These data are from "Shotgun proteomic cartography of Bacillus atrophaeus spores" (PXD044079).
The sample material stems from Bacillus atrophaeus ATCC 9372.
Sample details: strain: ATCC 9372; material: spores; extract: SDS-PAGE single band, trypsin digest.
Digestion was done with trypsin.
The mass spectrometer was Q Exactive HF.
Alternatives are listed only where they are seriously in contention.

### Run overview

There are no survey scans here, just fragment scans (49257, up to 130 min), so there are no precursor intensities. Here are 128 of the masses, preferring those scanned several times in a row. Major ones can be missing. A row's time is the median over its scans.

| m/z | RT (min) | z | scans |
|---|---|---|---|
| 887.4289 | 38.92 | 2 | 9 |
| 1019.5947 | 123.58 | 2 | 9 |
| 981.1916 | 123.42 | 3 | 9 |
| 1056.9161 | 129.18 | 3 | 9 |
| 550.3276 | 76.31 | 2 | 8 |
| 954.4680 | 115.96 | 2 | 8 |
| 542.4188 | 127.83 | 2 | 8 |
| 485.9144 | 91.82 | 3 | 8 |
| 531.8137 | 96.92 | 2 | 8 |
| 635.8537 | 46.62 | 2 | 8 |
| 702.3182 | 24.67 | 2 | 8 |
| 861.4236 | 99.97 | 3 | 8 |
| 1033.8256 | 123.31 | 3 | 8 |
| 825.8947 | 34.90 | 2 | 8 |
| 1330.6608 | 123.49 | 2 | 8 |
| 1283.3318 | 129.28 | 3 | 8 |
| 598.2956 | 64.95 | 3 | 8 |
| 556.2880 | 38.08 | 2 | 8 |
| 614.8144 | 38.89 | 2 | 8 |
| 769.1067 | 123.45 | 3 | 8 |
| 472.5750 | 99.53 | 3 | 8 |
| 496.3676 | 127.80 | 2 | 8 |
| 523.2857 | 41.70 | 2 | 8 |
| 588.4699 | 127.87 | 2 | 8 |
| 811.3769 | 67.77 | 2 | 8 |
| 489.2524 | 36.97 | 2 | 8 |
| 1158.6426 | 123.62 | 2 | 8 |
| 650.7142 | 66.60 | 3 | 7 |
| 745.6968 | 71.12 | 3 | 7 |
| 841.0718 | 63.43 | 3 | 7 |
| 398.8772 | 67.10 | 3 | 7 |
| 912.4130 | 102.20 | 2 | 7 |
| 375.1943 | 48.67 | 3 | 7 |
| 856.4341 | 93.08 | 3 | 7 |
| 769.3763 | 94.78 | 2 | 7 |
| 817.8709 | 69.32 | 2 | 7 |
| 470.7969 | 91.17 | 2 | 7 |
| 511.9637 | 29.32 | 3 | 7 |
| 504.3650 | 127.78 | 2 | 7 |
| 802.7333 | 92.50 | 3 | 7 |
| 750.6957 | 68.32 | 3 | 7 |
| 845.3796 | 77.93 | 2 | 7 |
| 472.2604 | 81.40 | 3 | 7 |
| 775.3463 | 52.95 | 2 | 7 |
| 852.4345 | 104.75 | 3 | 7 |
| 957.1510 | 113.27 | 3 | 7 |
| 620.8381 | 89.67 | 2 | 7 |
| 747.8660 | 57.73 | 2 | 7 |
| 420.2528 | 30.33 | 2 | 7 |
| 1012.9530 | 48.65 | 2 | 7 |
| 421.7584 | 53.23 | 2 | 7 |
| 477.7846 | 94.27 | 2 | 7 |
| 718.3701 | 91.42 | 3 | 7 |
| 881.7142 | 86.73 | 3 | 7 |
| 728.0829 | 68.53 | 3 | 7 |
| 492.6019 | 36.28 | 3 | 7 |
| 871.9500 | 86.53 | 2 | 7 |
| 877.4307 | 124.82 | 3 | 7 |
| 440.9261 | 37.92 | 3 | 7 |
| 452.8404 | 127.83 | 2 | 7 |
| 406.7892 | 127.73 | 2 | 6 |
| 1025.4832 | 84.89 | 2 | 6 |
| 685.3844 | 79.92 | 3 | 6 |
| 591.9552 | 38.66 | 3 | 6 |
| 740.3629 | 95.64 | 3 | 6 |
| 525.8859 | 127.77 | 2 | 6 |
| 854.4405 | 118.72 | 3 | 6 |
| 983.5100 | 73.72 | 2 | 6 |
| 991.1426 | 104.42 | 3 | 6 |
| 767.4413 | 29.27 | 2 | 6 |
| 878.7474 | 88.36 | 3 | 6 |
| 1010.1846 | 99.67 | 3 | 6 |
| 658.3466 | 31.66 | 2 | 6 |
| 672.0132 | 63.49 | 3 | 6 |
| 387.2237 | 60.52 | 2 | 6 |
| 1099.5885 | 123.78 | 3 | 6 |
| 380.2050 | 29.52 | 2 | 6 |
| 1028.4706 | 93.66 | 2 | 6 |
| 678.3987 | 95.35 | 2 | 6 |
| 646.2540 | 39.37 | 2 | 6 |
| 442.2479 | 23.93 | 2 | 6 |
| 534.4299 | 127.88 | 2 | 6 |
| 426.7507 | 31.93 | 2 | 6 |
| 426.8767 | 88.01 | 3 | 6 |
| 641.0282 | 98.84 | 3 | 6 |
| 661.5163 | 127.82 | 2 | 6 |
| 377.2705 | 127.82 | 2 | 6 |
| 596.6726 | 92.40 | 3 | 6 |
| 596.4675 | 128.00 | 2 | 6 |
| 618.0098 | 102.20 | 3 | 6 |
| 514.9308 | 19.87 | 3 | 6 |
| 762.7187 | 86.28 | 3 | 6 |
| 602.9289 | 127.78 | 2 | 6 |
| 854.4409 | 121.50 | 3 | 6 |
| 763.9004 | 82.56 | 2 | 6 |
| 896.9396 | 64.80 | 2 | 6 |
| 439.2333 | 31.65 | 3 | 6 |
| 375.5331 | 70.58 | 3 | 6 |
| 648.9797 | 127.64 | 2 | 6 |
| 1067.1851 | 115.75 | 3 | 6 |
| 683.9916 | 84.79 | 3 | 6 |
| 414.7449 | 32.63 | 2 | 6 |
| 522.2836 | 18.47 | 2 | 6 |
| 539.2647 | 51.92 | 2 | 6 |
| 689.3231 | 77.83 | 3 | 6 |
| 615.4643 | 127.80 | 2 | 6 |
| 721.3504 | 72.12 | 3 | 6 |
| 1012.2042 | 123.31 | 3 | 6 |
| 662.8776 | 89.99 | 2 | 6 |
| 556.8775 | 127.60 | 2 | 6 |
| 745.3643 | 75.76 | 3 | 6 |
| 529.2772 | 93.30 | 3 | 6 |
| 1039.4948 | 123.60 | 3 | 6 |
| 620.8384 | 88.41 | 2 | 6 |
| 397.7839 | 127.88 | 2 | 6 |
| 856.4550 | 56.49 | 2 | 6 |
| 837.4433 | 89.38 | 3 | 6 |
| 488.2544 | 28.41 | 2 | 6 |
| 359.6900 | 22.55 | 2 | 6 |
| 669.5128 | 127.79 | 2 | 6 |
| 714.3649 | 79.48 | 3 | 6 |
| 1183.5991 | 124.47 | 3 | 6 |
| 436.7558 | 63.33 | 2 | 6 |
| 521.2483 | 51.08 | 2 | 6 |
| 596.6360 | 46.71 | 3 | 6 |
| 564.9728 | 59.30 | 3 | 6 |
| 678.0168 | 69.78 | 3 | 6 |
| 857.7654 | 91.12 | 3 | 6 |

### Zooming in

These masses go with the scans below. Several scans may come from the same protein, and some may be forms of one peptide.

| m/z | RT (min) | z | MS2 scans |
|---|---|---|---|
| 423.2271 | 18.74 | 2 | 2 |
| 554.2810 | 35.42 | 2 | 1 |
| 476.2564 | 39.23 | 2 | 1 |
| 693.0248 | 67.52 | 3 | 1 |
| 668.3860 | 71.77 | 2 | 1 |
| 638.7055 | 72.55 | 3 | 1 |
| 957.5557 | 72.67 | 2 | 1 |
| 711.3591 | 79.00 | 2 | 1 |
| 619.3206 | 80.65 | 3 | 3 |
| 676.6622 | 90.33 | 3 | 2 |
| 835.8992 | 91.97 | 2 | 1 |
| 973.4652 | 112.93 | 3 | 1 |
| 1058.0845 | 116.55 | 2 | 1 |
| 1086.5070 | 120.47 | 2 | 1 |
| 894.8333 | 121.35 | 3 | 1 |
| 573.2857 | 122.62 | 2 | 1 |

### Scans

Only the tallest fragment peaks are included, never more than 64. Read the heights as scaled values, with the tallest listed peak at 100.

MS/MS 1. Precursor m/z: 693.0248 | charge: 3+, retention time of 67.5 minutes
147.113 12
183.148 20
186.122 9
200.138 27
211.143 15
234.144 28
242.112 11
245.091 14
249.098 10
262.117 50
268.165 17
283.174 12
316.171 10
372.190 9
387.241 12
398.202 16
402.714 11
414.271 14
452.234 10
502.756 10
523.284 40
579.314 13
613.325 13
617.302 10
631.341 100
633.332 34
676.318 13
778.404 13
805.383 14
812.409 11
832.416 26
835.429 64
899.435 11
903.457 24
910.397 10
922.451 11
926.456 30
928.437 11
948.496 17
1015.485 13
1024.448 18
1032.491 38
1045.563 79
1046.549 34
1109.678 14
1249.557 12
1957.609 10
Peak assignments: 147.11: y1+ | 183.15: int(PL-CO) | 186.12: int(GK) | 200.14: a2+ | 211.14: int(PL) | 234.14: y2+ | 268.17: int(PLG) | 283.17: int(PGK) | 316.17: y6++ | 398.20: int(PGKD) | 452.23: b8++ | 523.28: y10++ | 613.33: y6-H2O+ | 631.34: y6+ | 778.40: y7+ | 832.42: b7+ | 835.43: y8+ | 903.46: b8+ | 922.45: b17++ | 948.50: y9+ | 1015.49: b9-NH3+ | 1032.49: b9+ | 1045.56: y10+
Best candidate: NLKDTPYAEPLGFPGKDSK
Reliability: 0.99

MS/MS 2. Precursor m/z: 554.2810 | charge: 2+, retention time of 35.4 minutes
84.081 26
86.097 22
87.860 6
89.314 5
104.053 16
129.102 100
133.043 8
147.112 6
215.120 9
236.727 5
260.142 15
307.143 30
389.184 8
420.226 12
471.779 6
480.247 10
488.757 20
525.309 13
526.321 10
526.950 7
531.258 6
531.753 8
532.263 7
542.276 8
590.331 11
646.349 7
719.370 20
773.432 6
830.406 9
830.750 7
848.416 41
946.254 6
Peak assignments: 84.08: immonium K-NH3 | 86.10: immonium L/I | 104.05: immonium M | 129.10: y1-H2O+ | 133.04: immonium C(cam) | 147.11: y1+ | 260.14: b2+ | 307.14: y2+ | 389.18: b3+ | 420.23: y3+ | 480.25: y8-NH3++ | 488.76: y8++ | 590.33: y5+ | 719.37: y6+ | 830.41: y7-H2O+ | 848.42: y7+
Best candidate: MKEEGLLC[Carbamidomethyl]K
Reliability: 0.99

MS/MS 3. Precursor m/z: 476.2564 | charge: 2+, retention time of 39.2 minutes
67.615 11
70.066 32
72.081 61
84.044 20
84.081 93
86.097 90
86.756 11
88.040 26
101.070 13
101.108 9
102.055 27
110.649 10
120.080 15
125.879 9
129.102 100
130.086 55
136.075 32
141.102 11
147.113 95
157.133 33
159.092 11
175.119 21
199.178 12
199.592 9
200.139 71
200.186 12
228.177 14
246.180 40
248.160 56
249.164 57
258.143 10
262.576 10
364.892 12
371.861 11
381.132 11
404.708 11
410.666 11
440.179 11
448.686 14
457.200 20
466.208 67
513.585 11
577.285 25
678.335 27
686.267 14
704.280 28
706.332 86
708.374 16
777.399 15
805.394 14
Peak assignments: 72.08: immonium V | 84.04: immonium E-H2O | 84.08: immonium K-NH3 | 101.11: immonium K | 102.06: immonium E | 129.10: y1-H2O+ | 130.09: y1-NH3+ | 136.08: immonium Y | 147.11: y1+ | 159.09: immonium W | 246.18: y2+ | 577.29: b4+ | 678.34: a5+ | 706.33: b5+ | 777.40: a6+ | 805.39: b6+
Best candidate: RWAYEVK
Reliability: 0.85

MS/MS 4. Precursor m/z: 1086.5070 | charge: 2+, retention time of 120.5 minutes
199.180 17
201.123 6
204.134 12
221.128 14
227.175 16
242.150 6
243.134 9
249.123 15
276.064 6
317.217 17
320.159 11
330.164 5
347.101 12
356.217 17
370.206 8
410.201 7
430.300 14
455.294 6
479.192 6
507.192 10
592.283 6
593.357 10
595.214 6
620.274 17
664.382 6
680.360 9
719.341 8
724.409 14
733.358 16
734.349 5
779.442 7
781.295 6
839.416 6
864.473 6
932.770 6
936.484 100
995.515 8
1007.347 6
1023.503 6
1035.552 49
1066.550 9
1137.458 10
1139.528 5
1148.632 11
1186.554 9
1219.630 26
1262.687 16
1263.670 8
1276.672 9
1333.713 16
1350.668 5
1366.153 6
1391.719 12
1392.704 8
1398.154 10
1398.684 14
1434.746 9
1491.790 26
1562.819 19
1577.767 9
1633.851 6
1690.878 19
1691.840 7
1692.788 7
Peak assignments: 199.18: int(IL-CO) | 204.13: y2+ | 221.13: a2+ | 227.18: int(IL) | 249.12: b2+ | 276.06: int(C[Carbamidomethyl]D) | 317.22: y3+ | 320.16: b3+ | 347.10: int(AC[Carbamidomethyl]D) | 430.30: y4+ | 507.19: int(PDMY) | 593.36: y5+ | 595.21: b5+ | 620.27: int(PDMYI) | 724.41: y6+ | 733.36: int(PDMYIL) | 781.30: b6+ | 936.48: y8+ | 1007.35: b8-NH3+ | 1035.55: y9+ | 1137.46: b9+ | 1148.63: y10+ | 1262.69: y11+ | 1391.72: y12+
Best candidate: TFAC[Carbamidomethyl]DWENIVPDMYILGK
Reliability: 0.99
Probably co-isolated: ALQGLGAAGTGPIAMALSADLFK (2+), giving 370.21: b4+ | 680.36: y6+ | 995.52: y9+ | 1066.55: y10+ | 1333.71: y13+ | 1491.79: y15+ | 1562.82: y16+ | 1633.85: y17+ | 1690.88: y18+

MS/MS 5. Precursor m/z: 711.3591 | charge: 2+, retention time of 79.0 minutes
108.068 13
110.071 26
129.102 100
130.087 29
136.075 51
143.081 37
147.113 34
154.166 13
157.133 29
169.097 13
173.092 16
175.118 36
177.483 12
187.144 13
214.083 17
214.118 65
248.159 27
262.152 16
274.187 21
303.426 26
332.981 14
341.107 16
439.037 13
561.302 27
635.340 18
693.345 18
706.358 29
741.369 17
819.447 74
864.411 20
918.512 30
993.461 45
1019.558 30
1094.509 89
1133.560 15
Peak assignments: 129.10: y1-H2O+ | 130.09: y1-NH3+ | 147.11: y1+ | 214.08: b3-H2O+ | 248.16: y2+ | 706.36: y6+ | 819.45: y7+ | 918.51: y8+ | 1019.56: y9+
Best candidate: GSSGNTVLSELETK
Reliability: 0.90

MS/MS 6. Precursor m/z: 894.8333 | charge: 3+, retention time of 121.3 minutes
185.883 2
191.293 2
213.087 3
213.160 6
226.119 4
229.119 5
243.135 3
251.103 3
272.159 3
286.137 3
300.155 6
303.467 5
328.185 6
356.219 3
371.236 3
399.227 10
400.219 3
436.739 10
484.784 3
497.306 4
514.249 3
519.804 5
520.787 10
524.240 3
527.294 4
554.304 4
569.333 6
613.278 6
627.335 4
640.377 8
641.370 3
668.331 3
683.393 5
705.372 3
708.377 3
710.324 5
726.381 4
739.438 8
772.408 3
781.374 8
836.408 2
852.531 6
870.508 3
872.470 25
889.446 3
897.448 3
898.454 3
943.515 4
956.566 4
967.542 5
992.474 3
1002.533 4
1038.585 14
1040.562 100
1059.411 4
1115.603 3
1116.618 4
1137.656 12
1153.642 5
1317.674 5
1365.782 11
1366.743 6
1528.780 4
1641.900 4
Peak assignments: none made
Best candidate: unknown
Part of the spectrum fits: NKGVQLVLDAVLDYLPAPTDVEAIK (3+), giving 527.29: b5+ | 640.38: b6+ | 852.53: b8+ | 872.47: y8+ | 943.52: y9+ | 1040.56: y10+ | 1137.66: b11+ | 1153.64: y11+ | 1365.78: b13+

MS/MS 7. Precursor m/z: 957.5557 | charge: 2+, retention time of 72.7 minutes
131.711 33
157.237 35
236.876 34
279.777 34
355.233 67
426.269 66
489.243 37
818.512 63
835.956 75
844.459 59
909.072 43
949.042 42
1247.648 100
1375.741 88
Peak assignments: 355.23: b3+ | 426.27: b4+ | 818.51: y7+ | 835.96: y15-NH3++ | 844.46: y15++ | 949.04: prec-NH3++ | 1247.65: y11+ | 1375.74: y12+
Best candidate: IIQALKDQADKITLTSR
Reliability: 0.90

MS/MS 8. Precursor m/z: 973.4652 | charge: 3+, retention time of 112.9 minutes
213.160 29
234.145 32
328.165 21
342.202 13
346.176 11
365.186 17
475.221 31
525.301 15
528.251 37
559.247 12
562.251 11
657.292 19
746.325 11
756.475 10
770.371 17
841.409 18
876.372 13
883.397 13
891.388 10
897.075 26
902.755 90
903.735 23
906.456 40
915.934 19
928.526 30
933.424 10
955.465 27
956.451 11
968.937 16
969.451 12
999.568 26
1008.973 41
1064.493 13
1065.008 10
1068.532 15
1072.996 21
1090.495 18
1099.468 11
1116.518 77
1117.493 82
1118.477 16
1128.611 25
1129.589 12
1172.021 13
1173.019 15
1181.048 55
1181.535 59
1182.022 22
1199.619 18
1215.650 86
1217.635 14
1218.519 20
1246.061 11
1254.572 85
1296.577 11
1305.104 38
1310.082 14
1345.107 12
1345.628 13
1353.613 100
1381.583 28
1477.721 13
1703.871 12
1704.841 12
Peak assignments: 213.16: b2+ | 234.15: y2+ | 328.17: int(PTF-H2O) | 346.18: int(PTF) | 365.19: y3+ | 475.22: int(PTFE) | 528.25: y4+ | 562.25: int(PTFES) | 657.29: y5+ | 770.37: y6+ | 841.41: y7+ | 902.76: y23+++ | 915.93: y15++ | 955.47: y8+ | 1008.97: y17++ | 1064.49: y18-NH3++ | 1068.53: y9+ | 1073.00: y18++ | 1116.52: y19++ | 1172.02: y20-H2O++ | 1181.05: y20++ | 1246.06: y21-NH3++ | 1254.57: y21++ | 1296.58: y22-NH3++ | 1305.10: y22++ | 1345.11: y23-NH3++ | 1353.61: y23++
Best candidate: VLPTFESQGESDREQFINALEYMSK
Reliability: 0.99

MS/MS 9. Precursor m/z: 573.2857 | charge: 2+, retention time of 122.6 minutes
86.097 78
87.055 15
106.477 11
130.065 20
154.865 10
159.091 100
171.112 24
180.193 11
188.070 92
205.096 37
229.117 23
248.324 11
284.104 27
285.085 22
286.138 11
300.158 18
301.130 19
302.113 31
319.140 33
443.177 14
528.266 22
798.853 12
Peak assignments: 86.10: immonium L/I | 87.06: immonium N | 159.09: immonium W | 171.11: b2+ | 205.10: y1+ | 229.12: int(EV) | 286.14: int(GEV) | 300.16: b3+ | 301.13: y2-H2O+ | 302.11: y2-NH3+ | 319.14: y2+ | 528.27: b5+
Best candidate: IGEVELWNW
Reliability: 0.99

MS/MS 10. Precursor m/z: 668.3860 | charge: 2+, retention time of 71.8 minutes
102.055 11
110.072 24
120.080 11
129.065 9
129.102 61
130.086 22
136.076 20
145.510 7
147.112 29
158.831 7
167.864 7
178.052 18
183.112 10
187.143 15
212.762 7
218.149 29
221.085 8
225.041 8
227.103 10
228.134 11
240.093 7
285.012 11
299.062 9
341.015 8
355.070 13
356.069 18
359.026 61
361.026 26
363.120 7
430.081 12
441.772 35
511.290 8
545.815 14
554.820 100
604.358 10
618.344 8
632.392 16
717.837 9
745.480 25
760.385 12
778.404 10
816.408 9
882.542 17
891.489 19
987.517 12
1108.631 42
Peak assignments: 102.06: immonium E | 110.07: immonium H | 129.07: b2+ | 129.10: y1-H2O+ | 130.09: y1-NH3+ | 147.11: y1+ | 218.15: y2+ | 227.10: int(PE) | 228.13: b3+ | 441.77: y8++ | 545.82: y10-H2O++ | 554.82: y10++ | 604.36: y11++ | 632.39: y6+ | 745.48: y7+ | 882.54: y8+ | 987.52: b10-H2O+ | 1108.63: y10+
Best candidate: GAVPEHLTSLIAK
Reliability: 0.99

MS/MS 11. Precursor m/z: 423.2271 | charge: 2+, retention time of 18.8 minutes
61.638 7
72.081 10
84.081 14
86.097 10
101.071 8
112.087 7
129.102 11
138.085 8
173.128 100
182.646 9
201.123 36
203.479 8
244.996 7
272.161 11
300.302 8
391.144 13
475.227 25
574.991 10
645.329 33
Peak assignments: 72.08: immonium V | 112.09: immonium R-NH3 | 173.13: a2+ | 201.12: b2+ | 272.16: b3+ | 475.23: y4+ | 645.33: y6+
Best candidate: TVAVGNER
Reliability: 0.90

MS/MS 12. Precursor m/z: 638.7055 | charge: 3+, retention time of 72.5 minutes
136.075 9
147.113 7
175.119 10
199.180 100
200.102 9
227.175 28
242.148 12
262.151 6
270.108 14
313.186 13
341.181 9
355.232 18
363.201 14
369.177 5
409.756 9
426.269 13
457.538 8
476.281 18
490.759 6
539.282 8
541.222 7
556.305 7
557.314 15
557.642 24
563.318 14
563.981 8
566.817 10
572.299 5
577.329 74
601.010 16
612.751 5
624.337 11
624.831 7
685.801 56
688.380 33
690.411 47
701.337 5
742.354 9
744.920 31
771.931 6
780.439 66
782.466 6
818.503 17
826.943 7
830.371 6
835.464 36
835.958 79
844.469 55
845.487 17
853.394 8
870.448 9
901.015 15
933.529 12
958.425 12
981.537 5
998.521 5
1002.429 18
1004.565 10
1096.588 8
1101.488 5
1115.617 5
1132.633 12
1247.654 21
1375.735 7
The same neutral mass as scan 7, in a different charge state and at about the same time. Recurring here: scan 7's b3+, b4+, y7+, y11+, y12+ and y15++.
Peak assignments: 175.12: y1+ | 199.18: a2+ | 200.10: int(QA) | 227.18: b2+ | 242.15: int(IQ) | 262.15: y2+ | 313.19: int(IQA) | 355.23: b3+ | 363.20: y3+ | 409.76: y7++ | 426.27: b4+ | 476.28: y4+ | 563.32: y15+++ | 566.82: y10++ | 577.33: y5+ | 601.01: y16+++ | 624.34: y11++ | 688.38: y12++ | 690.41: y6+ | 744.92: y13++ | 771.93: y14-NH3++ | 780.44: y14++ | 782.47: b7+ | 818.50: y7+ | 835.46: y15-H2O++ | 835.96: y15-NH3++ | 844.47: y15++ | 901.02: y16++ | 933.53: y8+ | 1004.57: y9+ | 1096.59: b10+ | 1115.62: y10-NH3+ | 1132.63: y10+ | 1247.65: y11+ | 1375.74: y12+
Best candidate: IIQALKDQADKITLTSR
Reliability: 0.99

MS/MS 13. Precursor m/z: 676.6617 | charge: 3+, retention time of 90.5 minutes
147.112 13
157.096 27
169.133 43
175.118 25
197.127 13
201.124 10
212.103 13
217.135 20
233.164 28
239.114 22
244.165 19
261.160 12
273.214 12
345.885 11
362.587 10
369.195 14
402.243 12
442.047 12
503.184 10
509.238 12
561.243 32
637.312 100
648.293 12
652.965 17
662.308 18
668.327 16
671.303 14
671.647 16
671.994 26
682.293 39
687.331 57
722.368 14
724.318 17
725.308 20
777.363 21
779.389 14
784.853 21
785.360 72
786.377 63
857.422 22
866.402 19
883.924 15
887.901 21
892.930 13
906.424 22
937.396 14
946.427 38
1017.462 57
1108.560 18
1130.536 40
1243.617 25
Peak assignments: 157.10: b2+ | 175.12: y1+ | 369.20: y3+ | 509.24: y9++ | 687.33: y6+ | 722.37: y13++ | 786.38: y14++ | 946.43: y8+ | 1017.46: y9+ | 1130.54: y10+ | 1243.62: y11+
Best candidate: GVADNQAEIIAC[Carbamidomethyl]VGNFHGR
Reliability: 0.99

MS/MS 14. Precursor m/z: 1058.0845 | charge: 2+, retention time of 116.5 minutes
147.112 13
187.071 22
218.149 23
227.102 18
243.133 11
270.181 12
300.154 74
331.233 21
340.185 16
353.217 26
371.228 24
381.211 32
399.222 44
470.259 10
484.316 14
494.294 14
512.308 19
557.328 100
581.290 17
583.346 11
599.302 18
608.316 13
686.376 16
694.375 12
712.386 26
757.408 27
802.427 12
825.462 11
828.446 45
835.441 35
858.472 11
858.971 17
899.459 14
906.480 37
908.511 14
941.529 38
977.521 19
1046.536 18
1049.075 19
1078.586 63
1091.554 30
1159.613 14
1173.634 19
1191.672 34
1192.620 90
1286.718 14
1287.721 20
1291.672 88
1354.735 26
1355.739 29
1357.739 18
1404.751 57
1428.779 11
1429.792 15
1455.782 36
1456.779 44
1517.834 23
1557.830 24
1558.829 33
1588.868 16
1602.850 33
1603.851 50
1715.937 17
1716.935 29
Peak assignments: 147.11: y1+ | 187.07: b2+ | 218.15: y2+ | 227.10: int(EP) | 243.13: int(EL) | 270.18: int(GLV) | 300.15: b3+ | 331.23: y3+ | 340.19: int(PEL) | 371.23: a4+ | 381.21: b4-H2O+ | 399.22: b4+ | 494.29: b5-H2O+ | 512.31: b5+ | 557.33: y5+ | 686.38: y6+ | 757.41: y7+ | 828.45: y8+ | 858.47: y15++ | 858.97: y15++ iso1 | 941.53: y9+ | 1049.08: prec-NH3++ | 1078.59: y10+ | 1173.63: b10+ | 1191.67: y11+ | 1286.72: b11+ | 1287.72: b11+ iso1 | 1354.74: y12+ | 1355.74: y12+ iso1 | 1357.74: b12+ | 1428.78: b13+ | 1429.79: b13+ iso1 | 1455.78: y13+ | 1456.78: y13+ iso1 | 1557.83: b14+ | 1558.83: b14+ iso1 | 1602.85: y14+ | 1603.85: y14+ iso1 | 1715.94: y15+ | 1716.94: y15+ iso1
Best candidate: EGLVLFTYLHLAAEPELAK via the M+1 peak
Reliability: 0.90

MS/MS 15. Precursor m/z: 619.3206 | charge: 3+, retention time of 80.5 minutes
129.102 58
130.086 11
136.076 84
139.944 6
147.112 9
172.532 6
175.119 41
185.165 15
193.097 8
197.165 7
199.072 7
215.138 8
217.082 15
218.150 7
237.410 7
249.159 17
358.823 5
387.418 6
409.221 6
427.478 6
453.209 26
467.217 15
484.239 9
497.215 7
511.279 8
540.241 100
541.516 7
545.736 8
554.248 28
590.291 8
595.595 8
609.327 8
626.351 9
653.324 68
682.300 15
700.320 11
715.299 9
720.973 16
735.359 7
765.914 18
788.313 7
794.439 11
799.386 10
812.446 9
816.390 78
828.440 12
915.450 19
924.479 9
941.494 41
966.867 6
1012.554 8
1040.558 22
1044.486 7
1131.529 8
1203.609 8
Peak assignments: 136.08: immonium Y | 175.12: y1+ | 199.07: int(SE-H2O) | 217.08: int(SE) | 453.21: y3+ | 484.24: int(PEGTV) | 540.24: y4+ | 609.33: b6-NH3+ | 626.35: b6+ | 653.32: y5+ | 794.44: b8-H2O+ | 812.45: b8+ | 816.39: y6+ | 915.45: y7+ | 924.48: b9-NH3+ | 941.49: b9+ | 1040.56: b10+ | 1044.49: y8+ | 1131.53: y9+ | 1203.61: b11+
Best candidate: KLPEGTVSEVYLSYDR
Reliability: 0.99

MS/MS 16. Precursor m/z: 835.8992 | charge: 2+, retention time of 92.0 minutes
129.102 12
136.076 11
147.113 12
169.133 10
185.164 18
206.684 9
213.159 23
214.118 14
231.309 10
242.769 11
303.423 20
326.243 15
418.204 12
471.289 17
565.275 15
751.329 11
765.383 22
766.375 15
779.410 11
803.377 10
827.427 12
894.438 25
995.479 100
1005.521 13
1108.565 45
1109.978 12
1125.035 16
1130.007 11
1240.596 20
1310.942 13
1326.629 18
Peak assignments: 418.20: y3+ | 565.28: y4+ | 765.38: y6+ | 894.44: y7+ | 995.48: y8+ | 1108.57: y9+ | 1326.63: y11+
Best candidate: ANGTSMITETVFENR via the M+1 peak
Reliability: 0.98

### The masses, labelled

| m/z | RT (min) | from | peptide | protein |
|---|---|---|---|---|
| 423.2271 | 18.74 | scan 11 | TVAVGNER | YhdL (A0ABN3ZB98) |
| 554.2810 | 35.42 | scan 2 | MKEEGLLC[Carbamidomethyl]K | rocD |
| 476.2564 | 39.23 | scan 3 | RWAYEVK | rocD |
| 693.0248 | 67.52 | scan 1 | NLKDTPYAEPLGFPGKDSK | YhdL (A0ABN3ZB98) |
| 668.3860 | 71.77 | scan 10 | GAVPEHLTSLIAK | murA |
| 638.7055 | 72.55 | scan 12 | IIQALKDQADKITLTSR | rocD |
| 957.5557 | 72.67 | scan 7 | IIQALKDQADKITLTSR | rocD |
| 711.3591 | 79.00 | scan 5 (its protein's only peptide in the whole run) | GSSGNTVLSELETK | DUF4097 domain-containing protein (A0ABM5M0Q7) (rests on one peptide) |
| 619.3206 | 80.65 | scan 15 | KLPEGTVSEVYLSYDR | YhdL (A0ABN3ZB98) |
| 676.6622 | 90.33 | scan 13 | GVADNQAEIIAC[Carbamidomethyl]VGNFHGR | rocD |
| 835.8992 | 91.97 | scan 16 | ANGTSMITETVFENR via the M+1 peak | murA |
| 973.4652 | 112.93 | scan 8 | VLPTFESQGESDREQFINALEYMSK | YhdL (A0ABN3ZB98) |
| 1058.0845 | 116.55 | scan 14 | EGLVLFTYLHLAAEPELAK via the M+1 peak | Alanine dehydrogenase (A0ABM5M0W5) |
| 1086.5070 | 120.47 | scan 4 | TFAC[Carbamidomethyl]DWENIVPDMYILGK | rocD |
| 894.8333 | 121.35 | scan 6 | no label | - |
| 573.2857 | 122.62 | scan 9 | IGEVELWNW | YhdL (A0ABN3ZB98) |

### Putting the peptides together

- Scans 1, 8, 9, 11 and 15: 5 peptides of YhdL (BATR1942_02375, A0ABN3ZB98). These scans cover residues 153-160, 207-222, 250-293 and 349-357 of its 357 residues.
- Scans 2, 3, 4, 7, 12 and 13: 5 peptides of Ornithine aminotransferase (rocD, A0ABM5M3F8). These scans cover residues 64-80, 122-147, 241-258 and 359-367 of its 401 residues.
- Scans 10 and 16: 2 peptides of UDP-N-acetylglucosamine 1-carboxyvinyltransferase (murA, A0ABM5M235). These scans cover residues 255-267 and 318-332 of its 436 residues.